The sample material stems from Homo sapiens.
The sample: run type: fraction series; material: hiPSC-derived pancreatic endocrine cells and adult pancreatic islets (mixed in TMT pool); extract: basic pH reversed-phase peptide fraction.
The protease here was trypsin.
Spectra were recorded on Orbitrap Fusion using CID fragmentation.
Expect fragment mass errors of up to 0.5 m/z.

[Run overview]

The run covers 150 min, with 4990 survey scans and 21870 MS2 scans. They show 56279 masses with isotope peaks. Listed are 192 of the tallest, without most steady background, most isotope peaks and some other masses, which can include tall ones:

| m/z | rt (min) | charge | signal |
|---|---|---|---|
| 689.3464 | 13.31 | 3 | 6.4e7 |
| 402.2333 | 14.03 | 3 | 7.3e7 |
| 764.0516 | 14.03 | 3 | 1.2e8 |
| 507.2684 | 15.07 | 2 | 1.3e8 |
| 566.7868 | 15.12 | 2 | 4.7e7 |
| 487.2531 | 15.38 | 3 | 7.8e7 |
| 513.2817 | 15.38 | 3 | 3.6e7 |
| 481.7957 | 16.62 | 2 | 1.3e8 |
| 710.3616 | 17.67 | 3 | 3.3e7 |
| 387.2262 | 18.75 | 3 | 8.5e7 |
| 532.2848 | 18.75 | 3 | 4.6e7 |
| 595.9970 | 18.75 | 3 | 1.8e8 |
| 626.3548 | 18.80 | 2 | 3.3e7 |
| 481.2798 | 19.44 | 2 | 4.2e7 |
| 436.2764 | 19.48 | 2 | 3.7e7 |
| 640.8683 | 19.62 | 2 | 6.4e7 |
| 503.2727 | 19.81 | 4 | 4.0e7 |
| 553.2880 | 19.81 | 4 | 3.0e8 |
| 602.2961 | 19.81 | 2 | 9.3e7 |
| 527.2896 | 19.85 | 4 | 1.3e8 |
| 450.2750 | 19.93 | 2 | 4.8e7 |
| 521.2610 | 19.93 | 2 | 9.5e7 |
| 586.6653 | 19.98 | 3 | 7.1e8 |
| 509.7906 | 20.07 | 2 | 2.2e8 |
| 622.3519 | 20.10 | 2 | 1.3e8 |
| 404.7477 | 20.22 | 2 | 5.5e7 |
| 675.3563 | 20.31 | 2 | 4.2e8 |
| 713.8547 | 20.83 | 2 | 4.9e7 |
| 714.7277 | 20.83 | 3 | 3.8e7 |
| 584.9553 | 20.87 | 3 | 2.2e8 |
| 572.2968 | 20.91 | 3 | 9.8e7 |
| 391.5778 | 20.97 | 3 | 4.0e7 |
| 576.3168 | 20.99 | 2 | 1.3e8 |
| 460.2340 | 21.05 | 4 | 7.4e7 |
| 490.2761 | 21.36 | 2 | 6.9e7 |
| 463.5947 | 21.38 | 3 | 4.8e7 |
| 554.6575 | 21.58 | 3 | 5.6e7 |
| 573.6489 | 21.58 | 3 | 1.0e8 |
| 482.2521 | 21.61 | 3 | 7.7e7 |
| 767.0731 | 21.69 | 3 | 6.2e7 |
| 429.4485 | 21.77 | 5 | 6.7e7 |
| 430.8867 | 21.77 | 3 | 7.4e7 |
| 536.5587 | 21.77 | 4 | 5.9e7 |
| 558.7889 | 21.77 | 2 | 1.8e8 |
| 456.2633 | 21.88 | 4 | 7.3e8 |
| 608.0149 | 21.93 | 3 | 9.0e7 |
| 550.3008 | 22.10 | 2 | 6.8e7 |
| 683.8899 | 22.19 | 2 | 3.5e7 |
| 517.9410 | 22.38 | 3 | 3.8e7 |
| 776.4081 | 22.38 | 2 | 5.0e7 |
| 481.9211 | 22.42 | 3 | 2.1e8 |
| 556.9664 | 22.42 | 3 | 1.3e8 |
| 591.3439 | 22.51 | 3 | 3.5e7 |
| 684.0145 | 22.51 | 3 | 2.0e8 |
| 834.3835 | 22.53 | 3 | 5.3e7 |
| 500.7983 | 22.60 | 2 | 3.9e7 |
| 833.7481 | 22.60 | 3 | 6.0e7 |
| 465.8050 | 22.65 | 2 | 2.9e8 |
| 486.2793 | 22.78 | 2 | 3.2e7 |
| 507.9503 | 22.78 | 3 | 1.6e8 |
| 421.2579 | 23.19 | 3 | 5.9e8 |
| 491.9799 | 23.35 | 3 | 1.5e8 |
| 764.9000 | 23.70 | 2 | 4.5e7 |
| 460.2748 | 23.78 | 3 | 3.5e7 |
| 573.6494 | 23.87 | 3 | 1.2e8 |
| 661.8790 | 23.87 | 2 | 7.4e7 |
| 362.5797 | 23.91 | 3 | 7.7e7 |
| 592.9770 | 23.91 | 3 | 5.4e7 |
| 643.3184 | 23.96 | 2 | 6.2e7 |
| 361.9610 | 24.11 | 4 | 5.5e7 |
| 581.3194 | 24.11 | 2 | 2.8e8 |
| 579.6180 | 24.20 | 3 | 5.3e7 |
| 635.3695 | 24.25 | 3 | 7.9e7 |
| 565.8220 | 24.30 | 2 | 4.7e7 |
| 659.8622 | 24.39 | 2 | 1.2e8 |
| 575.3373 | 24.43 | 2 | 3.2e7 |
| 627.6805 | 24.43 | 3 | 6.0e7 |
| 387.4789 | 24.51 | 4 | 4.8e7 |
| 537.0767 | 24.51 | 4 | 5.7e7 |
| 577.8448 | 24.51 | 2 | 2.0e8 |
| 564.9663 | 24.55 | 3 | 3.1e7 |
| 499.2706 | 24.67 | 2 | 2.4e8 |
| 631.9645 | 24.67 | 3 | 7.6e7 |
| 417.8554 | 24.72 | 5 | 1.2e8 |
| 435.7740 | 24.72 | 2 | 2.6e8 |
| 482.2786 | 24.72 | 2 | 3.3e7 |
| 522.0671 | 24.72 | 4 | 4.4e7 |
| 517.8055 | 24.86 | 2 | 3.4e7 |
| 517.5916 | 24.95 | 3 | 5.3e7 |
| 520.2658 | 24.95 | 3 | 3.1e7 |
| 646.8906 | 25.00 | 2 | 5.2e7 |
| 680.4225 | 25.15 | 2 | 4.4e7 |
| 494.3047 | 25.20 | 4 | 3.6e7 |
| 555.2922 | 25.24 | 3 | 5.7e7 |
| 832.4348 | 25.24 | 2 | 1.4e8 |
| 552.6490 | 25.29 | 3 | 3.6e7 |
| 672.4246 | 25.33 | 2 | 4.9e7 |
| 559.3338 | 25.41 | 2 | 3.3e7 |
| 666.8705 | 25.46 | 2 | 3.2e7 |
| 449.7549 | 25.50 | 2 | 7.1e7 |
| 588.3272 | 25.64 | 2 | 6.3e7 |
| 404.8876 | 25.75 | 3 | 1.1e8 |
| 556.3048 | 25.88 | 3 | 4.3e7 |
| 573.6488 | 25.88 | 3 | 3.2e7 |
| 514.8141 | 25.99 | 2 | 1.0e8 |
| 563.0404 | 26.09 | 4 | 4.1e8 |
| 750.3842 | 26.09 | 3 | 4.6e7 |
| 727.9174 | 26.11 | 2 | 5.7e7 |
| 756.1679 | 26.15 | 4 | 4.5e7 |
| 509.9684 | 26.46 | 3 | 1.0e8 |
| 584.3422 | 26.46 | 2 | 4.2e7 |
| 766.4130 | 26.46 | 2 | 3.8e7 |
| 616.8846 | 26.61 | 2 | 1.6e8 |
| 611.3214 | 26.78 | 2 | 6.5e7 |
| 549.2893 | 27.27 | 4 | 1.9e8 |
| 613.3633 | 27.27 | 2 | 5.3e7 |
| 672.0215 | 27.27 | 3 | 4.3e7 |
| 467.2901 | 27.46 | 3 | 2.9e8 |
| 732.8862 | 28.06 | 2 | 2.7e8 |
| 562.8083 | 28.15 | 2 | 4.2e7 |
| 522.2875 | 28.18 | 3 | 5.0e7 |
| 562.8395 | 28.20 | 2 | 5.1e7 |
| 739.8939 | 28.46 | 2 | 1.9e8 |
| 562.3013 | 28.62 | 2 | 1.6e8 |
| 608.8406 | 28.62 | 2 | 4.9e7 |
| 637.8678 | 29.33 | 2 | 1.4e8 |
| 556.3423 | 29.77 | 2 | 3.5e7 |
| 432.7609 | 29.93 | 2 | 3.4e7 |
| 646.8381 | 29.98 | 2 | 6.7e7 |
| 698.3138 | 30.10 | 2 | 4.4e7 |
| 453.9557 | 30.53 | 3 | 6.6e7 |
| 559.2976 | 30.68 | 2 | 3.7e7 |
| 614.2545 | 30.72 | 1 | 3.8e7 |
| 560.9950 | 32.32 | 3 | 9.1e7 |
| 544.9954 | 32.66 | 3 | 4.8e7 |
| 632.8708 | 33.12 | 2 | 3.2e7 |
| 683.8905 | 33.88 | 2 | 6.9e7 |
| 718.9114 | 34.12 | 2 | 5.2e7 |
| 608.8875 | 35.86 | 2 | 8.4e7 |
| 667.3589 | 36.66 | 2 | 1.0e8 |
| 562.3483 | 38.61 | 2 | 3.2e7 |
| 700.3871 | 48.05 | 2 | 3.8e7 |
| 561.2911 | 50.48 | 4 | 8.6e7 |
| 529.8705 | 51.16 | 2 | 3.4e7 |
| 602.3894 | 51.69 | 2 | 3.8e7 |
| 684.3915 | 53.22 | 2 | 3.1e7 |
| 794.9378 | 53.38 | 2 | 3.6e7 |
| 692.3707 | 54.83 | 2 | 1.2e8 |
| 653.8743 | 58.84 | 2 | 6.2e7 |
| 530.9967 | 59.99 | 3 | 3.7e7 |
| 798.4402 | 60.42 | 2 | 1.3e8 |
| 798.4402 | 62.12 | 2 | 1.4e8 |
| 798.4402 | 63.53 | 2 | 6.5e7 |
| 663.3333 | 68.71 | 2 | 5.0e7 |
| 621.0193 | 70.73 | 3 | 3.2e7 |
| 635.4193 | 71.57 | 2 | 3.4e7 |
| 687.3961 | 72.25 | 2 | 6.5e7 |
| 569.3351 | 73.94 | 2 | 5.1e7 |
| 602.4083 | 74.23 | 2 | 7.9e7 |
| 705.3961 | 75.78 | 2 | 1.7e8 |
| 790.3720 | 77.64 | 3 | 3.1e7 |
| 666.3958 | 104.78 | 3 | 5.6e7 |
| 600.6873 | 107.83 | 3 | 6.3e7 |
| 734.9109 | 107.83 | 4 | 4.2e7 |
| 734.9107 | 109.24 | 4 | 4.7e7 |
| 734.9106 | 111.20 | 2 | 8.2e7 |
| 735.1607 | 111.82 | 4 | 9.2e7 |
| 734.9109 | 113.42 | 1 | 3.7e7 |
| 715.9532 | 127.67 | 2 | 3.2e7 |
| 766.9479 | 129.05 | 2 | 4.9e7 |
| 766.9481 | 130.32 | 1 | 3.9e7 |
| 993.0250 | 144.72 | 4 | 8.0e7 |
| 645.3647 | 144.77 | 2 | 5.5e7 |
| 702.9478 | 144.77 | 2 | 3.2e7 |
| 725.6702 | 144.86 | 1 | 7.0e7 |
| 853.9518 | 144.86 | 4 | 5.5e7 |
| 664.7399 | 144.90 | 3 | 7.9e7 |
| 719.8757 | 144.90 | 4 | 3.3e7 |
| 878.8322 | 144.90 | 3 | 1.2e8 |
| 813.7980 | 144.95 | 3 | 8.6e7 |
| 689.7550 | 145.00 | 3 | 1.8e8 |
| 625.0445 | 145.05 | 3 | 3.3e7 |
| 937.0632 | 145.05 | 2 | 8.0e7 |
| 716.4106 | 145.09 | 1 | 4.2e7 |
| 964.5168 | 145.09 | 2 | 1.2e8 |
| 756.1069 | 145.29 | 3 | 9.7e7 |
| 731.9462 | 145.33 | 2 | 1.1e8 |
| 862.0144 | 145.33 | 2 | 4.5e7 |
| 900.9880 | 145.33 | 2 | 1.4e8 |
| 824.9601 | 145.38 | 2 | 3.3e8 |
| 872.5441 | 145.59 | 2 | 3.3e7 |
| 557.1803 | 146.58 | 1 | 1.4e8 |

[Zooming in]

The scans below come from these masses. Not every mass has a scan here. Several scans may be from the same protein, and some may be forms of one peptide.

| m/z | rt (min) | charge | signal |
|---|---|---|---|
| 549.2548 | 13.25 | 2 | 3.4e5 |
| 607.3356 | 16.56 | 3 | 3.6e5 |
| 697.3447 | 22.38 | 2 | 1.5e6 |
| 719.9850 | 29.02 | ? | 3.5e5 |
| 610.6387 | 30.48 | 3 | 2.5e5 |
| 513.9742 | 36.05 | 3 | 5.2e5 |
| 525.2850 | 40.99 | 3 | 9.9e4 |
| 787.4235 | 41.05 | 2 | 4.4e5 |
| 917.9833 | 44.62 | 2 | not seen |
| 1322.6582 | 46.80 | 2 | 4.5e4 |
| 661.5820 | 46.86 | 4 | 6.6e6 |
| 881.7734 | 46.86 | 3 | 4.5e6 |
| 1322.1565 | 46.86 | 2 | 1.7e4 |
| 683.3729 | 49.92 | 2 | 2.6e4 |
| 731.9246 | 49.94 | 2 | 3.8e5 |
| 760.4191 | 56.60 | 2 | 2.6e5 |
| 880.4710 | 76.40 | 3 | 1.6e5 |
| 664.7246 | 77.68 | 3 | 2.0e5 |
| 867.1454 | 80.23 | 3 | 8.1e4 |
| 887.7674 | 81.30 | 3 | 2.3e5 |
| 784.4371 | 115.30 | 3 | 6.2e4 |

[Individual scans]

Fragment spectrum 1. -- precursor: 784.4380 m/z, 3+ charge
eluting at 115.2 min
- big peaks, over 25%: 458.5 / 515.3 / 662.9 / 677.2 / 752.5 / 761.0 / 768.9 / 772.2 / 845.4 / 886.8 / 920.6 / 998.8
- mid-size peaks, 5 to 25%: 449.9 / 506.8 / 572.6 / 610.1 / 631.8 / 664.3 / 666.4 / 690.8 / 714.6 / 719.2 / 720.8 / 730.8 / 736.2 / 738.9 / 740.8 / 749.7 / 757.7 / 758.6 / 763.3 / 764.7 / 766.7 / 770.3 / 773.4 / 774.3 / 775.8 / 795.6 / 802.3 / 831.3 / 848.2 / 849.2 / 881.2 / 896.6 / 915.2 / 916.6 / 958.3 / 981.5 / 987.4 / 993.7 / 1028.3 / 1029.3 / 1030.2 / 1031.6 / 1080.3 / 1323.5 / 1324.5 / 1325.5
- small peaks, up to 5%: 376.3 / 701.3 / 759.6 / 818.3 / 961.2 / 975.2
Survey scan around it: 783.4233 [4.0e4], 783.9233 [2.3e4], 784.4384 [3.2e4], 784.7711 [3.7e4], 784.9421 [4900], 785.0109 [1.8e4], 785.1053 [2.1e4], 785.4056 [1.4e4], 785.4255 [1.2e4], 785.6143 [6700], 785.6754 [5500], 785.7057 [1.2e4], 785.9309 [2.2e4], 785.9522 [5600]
Possible peptides: no confident match

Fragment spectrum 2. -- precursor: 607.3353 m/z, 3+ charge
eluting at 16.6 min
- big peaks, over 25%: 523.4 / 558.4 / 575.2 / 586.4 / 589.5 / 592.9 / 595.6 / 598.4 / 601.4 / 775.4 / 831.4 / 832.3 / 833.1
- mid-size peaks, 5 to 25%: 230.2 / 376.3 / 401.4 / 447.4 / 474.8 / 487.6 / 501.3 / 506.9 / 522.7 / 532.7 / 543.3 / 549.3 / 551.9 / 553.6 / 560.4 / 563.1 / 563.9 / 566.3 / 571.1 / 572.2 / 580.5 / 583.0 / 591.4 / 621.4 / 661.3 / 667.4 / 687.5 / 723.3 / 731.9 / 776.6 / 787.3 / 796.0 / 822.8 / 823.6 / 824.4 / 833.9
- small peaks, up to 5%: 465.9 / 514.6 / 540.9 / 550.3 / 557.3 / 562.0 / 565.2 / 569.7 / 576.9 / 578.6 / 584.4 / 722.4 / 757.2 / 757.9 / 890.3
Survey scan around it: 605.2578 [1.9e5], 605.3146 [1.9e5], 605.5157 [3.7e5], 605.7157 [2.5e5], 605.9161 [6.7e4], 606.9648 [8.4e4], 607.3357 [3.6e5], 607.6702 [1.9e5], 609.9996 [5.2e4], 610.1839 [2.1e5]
Possible peptides:
1) (tmt)-QETGREDGGTLAK(tmt) - 99%
Matched peaks: 376.3 is y1, 447.4 is y2, 560.4 is y3, 775.4 is y6, 667.4 is y11(2+), 731.9 is y12(2+), 465.9 is b6(2+), 523.4 is b7(2+), 551.9 is b8(2+), 580.5 is b9(2+), 687.5 is b11(2+), 601.4 is parent-H2O(3+), 776.6 is y6+i

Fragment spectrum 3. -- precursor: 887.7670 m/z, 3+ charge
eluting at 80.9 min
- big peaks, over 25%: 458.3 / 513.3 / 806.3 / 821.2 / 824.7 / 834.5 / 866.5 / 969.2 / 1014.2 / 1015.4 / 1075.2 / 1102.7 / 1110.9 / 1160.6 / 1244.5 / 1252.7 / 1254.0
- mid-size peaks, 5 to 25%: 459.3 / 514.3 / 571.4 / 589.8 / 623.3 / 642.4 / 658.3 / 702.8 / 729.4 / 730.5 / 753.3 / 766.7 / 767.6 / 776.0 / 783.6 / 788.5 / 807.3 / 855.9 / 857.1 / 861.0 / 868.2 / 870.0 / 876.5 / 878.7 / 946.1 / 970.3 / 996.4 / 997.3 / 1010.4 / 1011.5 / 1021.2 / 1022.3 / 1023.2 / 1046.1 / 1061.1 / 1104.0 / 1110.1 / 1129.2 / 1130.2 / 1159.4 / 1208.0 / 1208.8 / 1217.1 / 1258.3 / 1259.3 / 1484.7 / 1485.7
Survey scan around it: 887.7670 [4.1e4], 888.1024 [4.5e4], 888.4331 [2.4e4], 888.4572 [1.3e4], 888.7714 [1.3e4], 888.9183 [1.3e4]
Possible peptides:
1) (tmt)-LDLSAYERPEEDENEEAPVAR - 99%
Matched peaks: 513.3 is y5, 642.4 is y6, 1014.2 is y9, 1484.7 is y13, 821.2 is y14(2+), 1046.1 is y18(2+), 1102.7 is y19(2+), 458.3 is b2, 571.4 is b3, 658.3 is b4, 729.4 is b5, 702.8 is b10(2+), 824.7 is b12(2+), 946.1 is b14(2+), 1010.4 is b15(2+), 1075.2 is b16(2+), 1110.9 is b17(2+), 1208.8 is b19(2+), 1244.5 is b20(2+), 996.4 is y9-H2O, 876.5 is y15-H2O(2+), 1159.4 is b18(2+) or b8-H2O, 459.3 is b2+i, 514.3 is y5+i, 730.5 is b5+i, 997.3 is y9-H2O+i, 1485.7 is y13+i

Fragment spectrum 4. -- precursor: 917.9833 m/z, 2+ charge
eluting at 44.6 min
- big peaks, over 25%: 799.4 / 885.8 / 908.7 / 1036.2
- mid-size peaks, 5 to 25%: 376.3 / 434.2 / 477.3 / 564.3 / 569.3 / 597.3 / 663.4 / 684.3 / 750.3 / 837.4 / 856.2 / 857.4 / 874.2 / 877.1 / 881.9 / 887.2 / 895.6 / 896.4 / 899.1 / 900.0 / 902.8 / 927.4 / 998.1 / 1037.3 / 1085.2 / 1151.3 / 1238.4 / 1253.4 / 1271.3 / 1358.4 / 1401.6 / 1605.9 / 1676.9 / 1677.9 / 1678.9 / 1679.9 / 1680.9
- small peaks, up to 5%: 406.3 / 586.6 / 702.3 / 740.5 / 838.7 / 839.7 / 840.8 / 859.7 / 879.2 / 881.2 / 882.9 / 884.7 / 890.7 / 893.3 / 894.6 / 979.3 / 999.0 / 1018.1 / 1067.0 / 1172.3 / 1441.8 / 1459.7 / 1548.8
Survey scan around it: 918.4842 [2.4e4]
Possible peptides:
1) (tmt)-GFYSN(deam)GAASSVSTK(tmt) - 99%
Matched peaks: 376.3 is y1, 477.3 is y2, 564.3 is y3, 663.4 is y4, 750.3 is y5, 837.4 is y6, 979.3 is y8, 1036.2 is y9, 1238.4 is y11, 1401.6 is y12, 1548.8 is y13, 434.2 is b2, 597.3 is b3, 684.3 is b4, 799.4 is b5, 856.2 is b6, 927.4 is b7, 1271.3 is b11, 1358.4 is b12, 1459.7 is b13, 1253.4 is b11-H2O, 1441.8 is b13-H2O, 406.3 is a2, 569.3 is a3, 1037.3 is y9+i

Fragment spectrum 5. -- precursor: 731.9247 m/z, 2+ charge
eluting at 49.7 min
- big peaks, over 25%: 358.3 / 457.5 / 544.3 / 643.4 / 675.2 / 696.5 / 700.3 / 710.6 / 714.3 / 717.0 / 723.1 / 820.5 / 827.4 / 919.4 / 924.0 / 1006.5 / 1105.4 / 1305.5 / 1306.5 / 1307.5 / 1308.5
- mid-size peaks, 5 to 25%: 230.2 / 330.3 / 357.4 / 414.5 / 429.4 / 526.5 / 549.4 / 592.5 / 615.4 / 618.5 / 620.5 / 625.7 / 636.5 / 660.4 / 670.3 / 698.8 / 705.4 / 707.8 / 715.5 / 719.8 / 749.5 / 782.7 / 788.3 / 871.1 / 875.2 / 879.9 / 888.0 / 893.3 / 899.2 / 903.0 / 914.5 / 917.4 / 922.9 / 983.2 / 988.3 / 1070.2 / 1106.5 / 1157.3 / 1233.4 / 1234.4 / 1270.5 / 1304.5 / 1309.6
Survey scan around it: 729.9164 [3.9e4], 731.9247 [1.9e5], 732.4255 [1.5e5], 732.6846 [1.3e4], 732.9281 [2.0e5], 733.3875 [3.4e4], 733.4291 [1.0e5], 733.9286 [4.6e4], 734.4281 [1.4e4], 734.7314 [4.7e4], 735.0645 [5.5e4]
Possible peptides:
1) (tmt)-QVSVALSSSSIR - 99%
Matched peaks: 549.4 is y5, 636.5 is y6, 749.5 is y7, 820.5 is y8, 919.4 is y9, 1006.5 is y10, 1105.4 is y11, 358.3 is b1, 457.5 is b2, 544.3 is b3, 643.4 is b4, 714.3 is b5, 827.4 is b6, 914.5 is b7, 696.5 is b5-H2O, 330.3 is a1, 429.4 is a2, 615.4 is a4, 723.1 is parent-H2O(2+), 715.5 is b5+i, 1106.5 is y11+i

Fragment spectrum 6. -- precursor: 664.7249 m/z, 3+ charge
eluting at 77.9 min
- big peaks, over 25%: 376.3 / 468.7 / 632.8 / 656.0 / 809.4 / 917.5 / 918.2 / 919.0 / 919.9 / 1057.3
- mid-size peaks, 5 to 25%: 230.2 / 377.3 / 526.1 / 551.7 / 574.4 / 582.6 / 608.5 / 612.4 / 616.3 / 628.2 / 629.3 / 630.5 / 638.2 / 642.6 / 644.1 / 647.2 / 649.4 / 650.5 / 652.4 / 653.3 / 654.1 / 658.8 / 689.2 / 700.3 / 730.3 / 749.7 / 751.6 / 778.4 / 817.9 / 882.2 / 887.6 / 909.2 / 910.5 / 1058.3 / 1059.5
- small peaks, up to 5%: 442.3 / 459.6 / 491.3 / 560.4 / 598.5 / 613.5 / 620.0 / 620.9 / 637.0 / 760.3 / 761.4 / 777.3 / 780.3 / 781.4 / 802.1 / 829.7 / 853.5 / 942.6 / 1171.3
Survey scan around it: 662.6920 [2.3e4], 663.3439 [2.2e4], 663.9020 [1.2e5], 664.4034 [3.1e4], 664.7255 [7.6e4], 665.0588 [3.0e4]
Possible peptides:
1) (tmt)-GSLENVLDSK(tmt)DK(tmt) - 99%
Matched peaks: 376.3 is y1, 491.3 is y2, 468.7 is y4(2+), 526.1 is y5(2+), 582.6 is y6(2+), 689.2 is y8(2+), 853.5 is y11(2+), 616.3 is b4, 730.3 is b5, 942.6 is b7, 751.6 is b10(2+), 809.4 is b11(2+), 658.8 is parent-H2O(3+), 377.3 is y1+i

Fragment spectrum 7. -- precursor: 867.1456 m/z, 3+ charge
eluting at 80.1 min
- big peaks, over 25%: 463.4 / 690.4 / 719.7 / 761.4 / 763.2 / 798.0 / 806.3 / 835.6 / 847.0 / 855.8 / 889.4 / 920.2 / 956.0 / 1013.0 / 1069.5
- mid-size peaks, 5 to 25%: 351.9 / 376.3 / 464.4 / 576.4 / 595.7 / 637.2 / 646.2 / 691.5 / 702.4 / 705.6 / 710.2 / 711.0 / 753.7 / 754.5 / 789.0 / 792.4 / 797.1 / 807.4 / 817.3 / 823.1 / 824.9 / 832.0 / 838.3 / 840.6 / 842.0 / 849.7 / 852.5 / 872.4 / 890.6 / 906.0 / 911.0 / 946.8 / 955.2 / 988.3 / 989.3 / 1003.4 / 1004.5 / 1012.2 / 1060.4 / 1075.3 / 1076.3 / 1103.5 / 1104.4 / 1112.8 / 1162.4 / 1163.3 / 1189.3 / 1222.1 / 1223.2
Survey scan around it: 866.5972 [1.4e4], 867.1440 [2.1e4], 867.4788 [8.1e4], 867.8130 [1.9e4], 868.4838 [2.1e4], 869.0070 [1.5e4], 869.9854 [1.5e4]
Possible peptides:
1) (tmt)-K(tmt)DTEAGETFSSVQANLSK(tmt) - 99%
Matched peaks: 376.3 is y1, 463.4 is y2, 576.4 is y3, 690.4 is y4, 761.4 is y5, 889.4 is y6, 988.3 is y7, 702.4 is b2, 351.9 is b2(2+), 595.7 is b7(2+), 719.7 is b9(2+), 763.2 is b10(2+), 806.3 is b11(2+), 855.8 is b12(2+), 920.2 is b13(2+), 1069.5 is b16(2+), 1112.8 is b17(2+), 847.0 is b12-H2O(2+), 911.0 is b13-H2O(2+), 1103.5 is b17-H2O(2+), 464.4 is y2+i, 691.5 is y4+i, 989.3 is y7+i

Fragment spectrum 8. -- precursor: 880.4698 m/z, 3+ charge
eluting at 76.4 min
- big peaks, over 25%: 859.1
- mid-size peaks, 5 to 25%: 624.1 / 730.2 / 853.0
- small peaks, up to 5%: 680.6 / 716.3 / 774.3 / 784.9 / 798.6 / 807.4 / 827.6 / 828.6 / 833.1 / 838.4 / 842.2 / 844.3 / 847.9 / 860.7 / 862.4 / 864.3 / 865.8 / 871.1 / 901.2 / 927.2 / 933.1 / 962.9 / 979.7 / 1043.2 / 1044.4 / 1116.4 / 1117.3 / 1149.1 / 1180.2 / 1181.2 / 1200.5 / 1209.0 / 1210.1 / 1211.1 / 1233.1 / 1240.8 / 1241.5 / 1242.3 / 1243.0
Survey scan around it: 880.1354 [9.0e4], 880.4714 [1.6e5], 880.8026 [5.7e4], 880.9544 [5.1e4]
Possible peptides:
1) (tmt)-ISGASEK(tmt)DIVHSGLAYTM(ox)ER via the M+1 peak - 99%
Matched peaks: 1149.1 is y19(2+), 624.1 is b8(2+), 680.6 is b9(2+), 798.6 is b11(2+), 842.2 is b12(2+), 1044.4 is b16(2+)

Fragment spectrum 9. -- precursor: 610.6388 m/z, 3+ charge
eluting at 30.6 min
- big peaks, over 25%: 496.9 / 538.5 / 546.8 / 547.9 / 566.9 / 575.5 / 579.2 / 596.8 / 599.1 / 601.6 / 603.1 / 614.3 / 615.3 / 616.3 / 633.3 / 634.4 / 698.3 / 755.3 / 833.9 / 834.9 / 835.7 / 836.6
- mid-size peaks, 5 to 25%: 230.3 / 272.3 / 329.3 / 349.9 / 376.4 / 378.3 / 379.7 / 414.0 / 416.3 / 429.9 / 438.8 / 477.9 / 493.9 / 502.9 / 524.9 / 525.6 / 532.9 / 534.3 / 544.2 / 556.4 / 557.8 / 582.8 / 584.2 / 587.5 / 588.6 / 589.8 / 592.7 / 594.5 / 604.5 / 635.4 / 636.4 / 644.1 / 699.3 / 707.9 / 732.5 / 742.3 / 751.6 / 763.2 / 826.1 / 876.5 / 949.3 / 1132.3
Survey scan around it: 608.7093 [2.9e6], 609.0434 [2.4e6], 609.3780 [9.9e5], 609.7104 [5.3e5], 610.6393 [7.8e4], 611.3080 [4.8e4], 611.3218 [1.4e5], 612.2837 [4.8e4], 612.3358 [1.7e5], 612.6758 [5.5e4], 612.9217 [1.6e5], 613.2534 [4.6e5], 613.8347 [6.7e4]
Possible peptides:
1) (tmt)-MEDGTLQAGPGGASGPR - 99%
Matched peaks: 272.3 is y2, 329.3 is y3, 416.3 is y4, 544.2 is y6, 698.3 is y8, 349.9 is y8(2+), 755.3 is y9, 378.3 is y9(2+), 414.0 is y10(2+), 477.9 is y11(2+), 534.3 is y12(2+), 763.2 is b5, 876.5 is b6, 538.5 is b8(2+), 1132.3 is b9, 566.9 is b9(2+), 615.3 is b10(2+), 707.9 is b13(2+), 751.6 is b14(2+), 584.2 is y7-NH3, 557.8 is b9-H2O(2+), 742.3 is b14-H2O(2+), 699.3 is y8+i

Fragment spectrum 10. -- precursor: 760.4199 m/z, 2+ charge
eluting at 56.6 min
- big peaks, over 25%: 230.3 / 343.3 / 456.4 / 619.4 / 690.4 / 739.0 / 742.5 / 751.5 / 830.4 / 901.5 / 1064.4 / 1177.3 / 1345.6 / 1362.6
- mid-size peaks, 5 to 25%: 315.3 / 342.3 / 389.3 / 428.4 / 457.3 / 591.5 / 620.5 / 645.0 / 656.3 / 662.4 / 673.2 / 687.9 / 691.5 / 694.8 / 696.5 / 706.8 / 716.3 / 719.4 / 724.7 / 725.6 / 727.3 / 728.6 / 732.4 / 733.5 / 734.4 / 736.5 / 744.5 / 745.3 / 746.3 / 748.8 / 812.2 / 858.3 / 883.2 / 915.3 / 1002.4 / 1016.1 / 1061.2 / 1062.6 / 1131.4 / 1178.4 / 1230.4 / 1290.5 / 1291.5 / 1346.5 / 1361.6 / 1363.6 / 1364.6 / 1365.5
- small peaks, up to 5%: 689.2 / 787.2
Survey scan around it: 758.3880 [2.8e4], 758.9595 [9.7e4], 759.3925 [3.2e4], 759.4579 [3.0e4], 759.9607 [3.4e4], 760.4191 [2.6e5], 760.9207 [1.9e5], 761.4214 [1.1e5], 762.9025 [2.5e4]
Possible peptides:
1) (tmt)-ILYAPAGSEVDR - 99%
Matched peaks: 389.3 is y3, 733.5 is y7, 830.4 is y8, 901.5 is y9, 1064.4 is y10, 1177.3 is y11, 343.3 is b1, 456.4 is b2, 619.4 is b3, 690.4 is b4, 858.3 is b6, 1131.4 is b9, 1345.6 is b11, 716.3 is y7-NH3, 315.3 is a1, 428.4 is a2, 591.5 is a3, 662.4 is y6 or a4, 751.5 is parent-H2O(2+), 457.3 is b2+i, 620.5 is b3+i, 691.5 is b4+i, 734.4 is y7+i, 1178.4 is y11+i, 1346.5 is b11+i

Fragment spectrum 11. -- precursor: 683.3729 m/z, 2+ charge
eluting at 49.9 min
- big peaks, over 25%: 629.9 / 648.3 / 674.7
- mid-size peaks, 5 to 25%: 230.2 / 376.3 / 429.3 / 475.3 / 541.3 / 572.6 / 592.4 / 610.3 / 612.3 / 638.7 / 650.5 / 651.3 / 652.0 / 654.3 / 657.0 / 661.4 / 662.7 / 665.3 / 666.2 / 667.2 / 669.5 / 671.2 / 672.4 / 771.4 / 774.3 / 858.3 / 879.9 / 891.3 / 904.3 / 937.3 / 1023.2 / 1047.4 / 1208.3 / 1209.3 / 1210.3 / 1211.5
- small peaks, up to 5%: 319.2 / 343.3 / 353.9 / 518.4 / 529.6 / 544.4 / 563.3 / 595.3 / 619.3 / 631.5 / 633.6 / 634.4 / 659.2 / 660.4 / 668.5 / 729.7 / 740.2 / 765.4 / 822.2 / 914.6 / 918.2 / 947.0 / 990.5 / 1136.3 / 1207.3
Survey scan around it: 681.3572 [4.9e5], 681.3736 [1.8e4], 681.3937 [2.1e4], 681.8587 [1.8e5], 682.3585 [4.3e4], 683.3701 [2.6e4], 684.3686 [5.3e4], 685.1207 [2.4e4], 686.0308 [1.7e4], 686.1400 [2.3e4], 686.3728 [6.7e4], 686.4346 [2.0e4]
Possible peptides:
1) (tmt)-ISNINFEGSR - 90%
Matched peaks: 822.2 is y7, 1023.2 is y9, 657.0 is b4, 771.4 is b5, 1047.4 is b7

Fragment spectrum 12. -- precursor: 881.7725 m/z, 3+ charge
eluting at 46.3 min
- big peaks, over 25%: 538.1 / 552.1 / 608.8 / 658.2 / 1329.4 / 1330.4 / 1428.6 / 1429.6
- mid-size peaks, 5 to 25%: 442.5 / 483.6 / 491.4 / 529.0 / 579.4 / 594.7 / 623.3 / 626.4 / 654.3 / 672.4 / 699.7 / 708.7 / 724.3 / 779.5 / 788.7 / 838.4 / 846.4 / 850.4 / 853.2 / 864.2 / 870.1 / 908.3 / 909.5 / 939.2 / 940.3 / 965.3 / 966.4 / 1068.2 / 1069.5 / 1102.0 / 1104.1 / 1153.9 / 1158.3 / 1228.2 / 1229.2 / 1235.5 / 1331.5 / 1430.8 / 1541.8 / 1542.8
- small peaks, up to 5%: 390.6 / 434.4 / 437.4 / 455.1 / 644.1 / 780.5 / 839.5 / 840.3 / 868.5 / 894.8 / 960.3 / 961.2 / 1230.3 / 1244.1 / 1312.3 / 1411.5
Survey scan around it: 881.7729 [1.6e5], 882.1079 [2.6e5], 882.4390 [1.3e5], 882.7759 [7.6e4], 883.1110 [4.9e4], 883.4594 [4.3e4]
Possible peptides:
1) (tmt)-VLHEAEGHIVTC(cam)ETNTGEVYR - 99%
Matched peaks: 623.3 is y5, 724.3 is y6, 838.4 is y7, 939.2 is y8, 1068.2 is y9, 1228.2 is y10, 1329.4 is y11, 1428.6 is y12, 868.5 is y15(2+), 908.3 is b6, 965.3 is b7, 483.6 is b7(2+), 552.1 is b8(2+), 608.8 is b9(2+), 658.2 is b10(2+), 708.7 is b11(2+), 853.2 is b13(2+), 960.3 is b15(2+), 1104.1 is b18(2+), 1153.9 is b19(2+), 1235.5 is b20(2+), 1411.5 is y12-NH3, 779.5 is b5 or b12-H2O(2+), 839.5 is y7+i, 909.5 is b6+i, 940.3 is y8+i, 966.4 is b7+i, 1229.2 is y10+i, 1330.4 is y11+i, 1429.6 is y12+i

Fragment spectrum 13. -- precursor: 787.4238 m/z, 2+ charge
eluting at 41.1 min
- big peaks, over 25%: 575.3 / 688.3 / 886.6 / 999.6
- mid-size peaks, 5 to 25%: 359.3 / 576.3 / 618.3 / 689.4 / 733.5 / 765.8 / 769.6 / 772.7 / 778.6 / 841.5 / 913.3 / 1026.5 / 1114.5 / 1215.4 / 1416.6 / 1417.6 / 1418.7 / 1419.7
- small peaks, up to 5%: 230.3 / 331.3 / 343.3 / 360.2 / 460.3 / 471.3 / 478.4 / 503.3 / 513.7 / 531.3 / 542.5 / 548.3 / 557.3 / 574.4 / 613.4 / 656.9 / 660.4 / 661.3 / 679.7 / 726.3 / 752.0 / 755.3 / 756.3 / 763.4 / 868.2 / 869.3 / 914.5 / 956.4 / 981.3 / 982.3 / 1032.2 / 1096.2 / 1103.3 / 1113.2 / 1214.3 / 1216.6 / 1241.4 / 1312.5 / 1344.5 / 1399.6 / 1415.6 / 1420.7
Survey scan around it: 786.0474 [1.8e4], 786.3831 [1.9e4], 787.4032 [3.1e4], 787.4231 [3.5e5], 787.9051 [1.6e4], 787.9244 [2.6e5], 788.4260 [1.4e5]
Possible peptides:
1) (tmt)-ETDIPQLSQASR - 99%
Matched peaks: 548.3 is y5, 661.3 is y6, 886.6 is y8, 999.6 is y9, 1114.5 is y10, 1215.4 is y11, 359.3 is b1, 460.3 is b2, 575.3 is b3, 688.3 is b4, 913.3 is b6, 1026.5 is b7, 1399.6 is b11, 531.3 is y5-NH3, 557.3 is b3-H2O, 660.4 is a4, 778.6 is parent-H2O(2+), 360.2 is b1+i, 576.3 is b3+i, 689.4 is b4+i

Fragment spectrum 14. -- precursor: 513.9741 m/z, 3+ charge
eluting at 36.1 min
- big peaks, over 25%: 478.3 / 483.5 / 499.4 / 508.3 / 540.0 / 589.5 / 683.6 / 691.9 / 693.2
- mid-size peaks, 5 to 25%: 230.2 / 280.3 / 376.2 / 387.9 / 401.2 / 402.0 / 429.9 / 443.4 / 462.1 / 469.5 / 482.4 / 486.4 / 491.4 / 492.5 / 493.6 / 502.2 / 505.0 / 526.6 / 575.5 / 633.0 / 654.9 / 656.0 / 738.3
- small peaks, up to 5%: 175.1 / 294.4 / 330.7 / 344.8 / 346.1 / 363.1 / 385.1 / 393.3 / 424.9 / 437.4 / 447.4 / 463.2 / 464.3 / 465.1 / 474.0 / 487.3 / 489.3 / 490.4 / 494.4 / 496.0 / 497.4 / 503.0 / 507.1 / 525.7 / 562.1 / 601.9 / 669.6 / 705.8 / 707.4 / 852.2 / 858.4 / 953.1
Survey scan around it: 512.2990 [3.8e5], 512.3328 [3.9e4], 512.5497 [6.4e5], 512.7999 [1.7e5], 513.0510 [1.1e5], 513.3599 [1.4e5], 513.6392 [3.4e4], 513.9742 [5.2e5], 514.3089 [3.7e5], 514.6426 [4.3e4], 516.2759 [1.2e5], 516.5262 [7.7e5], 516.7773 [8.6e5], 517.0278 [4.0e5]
Possible peptides:
1) (tmt)-K(tmt)TNYLVMGR - 99%
Matched peaks: 175.1 is y1, 363.1 is y3, 462.1 is y4, 738.3 is y6, 852.2 is y7, 402.0 is b3(2+), 483.5 is b4(2+), 540.0 is b5(2+), 589.5 is b6(2+), 654.9 is b7(2+), 683.6 is b8(2+), 508.3 is parent-H2O(3+), 463.2 is y4+i

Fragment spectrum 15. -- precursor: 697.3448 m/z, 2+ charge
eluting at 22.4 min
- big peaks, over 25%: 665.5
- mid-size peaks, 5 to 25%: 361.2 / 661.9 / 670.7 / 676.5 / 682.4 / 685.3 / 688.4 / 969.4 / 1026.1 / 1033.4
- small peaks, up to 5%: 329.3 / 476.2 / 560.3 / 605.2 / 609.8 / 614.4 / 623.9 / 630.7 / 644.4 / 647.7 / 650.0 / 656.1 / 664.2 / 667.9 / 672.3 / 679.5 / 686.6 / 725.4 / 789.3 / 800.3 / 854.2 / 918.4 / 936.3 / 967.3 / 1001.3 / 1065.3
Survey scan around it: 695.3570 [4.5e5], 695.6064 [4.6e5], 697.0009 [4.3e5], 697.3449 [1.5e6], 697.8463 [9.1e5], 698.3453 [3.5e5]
Possible peptides:
1) (tmt)-VAM(ox)LEEN(deam)GER - 55%
Matched peaks: 361.2 is y3, 476.2 is y4, 605.2 is y5, 789.3 is b5, 918.4 is b6, 1033.4 is b7, 688.4 is parent-H2O(2+)

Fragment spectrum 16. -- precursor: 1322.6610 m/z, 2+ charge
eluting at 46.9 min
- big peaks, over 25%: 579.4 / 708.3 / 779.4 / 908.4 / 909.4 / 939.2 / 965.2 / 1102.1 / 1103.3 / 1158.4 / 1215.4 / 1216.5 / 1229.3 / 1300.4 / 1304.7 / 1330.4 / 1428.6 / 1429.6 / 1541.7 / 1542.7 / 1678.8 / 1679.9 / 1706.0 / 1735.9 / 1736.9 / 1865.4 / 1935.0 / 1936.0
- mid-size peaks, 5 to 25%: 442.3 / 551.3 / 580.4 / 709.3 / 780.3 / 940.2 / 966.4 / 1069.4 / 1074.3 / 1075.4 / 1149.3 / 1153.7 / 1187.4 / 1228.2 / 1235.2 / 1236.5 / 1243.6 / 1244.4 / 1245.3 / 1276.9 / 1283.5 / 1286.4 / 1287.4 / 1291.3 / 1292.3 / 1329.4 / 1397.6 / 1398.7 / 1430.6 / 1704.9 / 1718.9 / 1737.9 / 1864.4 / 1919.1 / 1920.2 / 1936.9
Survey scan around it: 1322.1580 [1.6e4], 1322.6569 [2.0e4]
Possible peptides:
1) (tmt)-VLHEAEGHIVTC(cam)ETNTGEVYR via the M+1 peak - 99%
Matched peaks: 939.2 is y8, 1228.2 is y10, 1329.4 is y11, 1428.6 is y12, 1541.7 is y13, 1678.8 is y14, 1735.9 is y15, 1936.0 is y17, 1158.4 is y20(2+), 442.3 is b2, 579.4 is b3, 708.3 is b4, 779.4 is b5, 908.4 is b6, 965.2 is b7, 1215.4 is b9, 1704.9 is b13, 1153.7 is b19(2+), 1235.2 is b20(2+), 1397.6 is b11-H2O, 551.3 is a3, 580.4 is b3+i, 709.3 is b4+i, 780.3 is b5+i, 909.4 is b6+i, 966.4 is b7+i, 1216.5 is b9+i, 1936.9 is y17+i

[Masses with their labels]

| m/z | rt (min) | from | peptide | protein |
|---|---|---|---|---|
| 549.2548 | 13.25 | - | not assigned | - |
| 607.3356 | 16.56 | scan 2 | (tmt)-QETGREDGGTLAK(tmt) | USP8 |
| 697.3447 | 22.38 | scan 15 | (tmt)-VAM(ox)LEEN(deam)GER (uncertain) | NUDCD3, if the peptide is right |
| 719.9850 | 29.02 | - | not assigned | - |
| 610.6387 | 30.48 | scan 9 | (tmt)-MEDGTLQAGPGGASGPR | POLG |
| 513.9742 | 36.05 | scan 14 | (tmt)-K(tmt)TNYLVMGR | RFC1 |
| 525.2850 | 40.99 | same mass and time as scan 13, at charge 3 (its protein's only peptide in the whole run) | (tmt)-ETDIPQLSQASR | HOMEZ (rests on one peptide) |
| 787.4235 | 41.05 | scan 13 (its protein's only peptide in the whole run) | (tmt)-ETDIPQLSQASR | HOMEZ (rests on one peptide) |
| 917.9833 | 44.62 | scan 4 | (tmt)-GFYSN(deam)GAASSVSTK(tmt) | RFC1 |
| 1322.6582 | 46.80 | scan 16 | (tmt)-VLHEAEGHIVTC(cam)ETNTGEVYR via the M+1 peak | SNRPD3 |
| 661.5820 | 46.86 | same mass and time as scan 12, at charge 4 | (tmt)-VLHEAEGHIVTC(cam)ETNTGEVYR | SNRPD3 |
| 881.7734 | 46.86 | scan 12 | (tmt)-VLHEAEGHIVTC(cam)ETNTGEVYR | SNRPD3 |
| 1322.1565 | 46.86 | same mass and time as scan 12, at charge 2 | (tmt)-VLHEAEGHIVTC(cam)ETNTGEVYR | SNRPD3 |
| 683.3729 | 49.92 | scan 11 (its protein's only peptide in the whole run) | (tmt)-ISNINFEGSR | SNAPC4 (rests on one peptide) |
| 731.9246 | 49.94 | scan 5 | (tmt)-QVSVALSSSSIR | NUDCD3 |
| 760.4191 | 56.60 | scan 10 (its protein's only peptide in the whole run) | (tmt)-ILYAPAGSEVDR | ABCA2 (rests on one peptide) |
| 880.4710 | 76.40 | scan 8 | (tmt)-ISGASEK(tmt)DIVHSGLAYTM(ox)ER via the M+1 peak | GLUD1 |
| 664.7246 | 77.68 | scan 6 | (tmt)-GSLENVLDSK(tmt)DK(tmt) | USP8 |
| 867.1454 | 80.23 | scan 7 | (tmt)-K(tmt)DTEAGETFSSVQANLSK(tmt) | RFC1 |
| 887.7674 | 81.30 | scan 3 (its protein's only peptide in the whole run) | (tmt)-LDLSAYERPEEDENEEAPVAR | WDR81 (rests on one peptide) |
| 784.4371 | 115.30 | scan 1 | not assigned | - |

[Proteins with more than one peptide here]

- Scans 2 and 6: 2 peptides of Ubiquitin carboxyl-terminal hydrolase 8 (USP8, P40818). These scans cover residues 139-163 of its 1118 residues.
- Scans 4, 7 and 14: 3 peptides of Replication factor C subunit 1 (RFC1, P35251). These scans cover residues 243-260, 444-452 and 701-714 of its 1148 residues.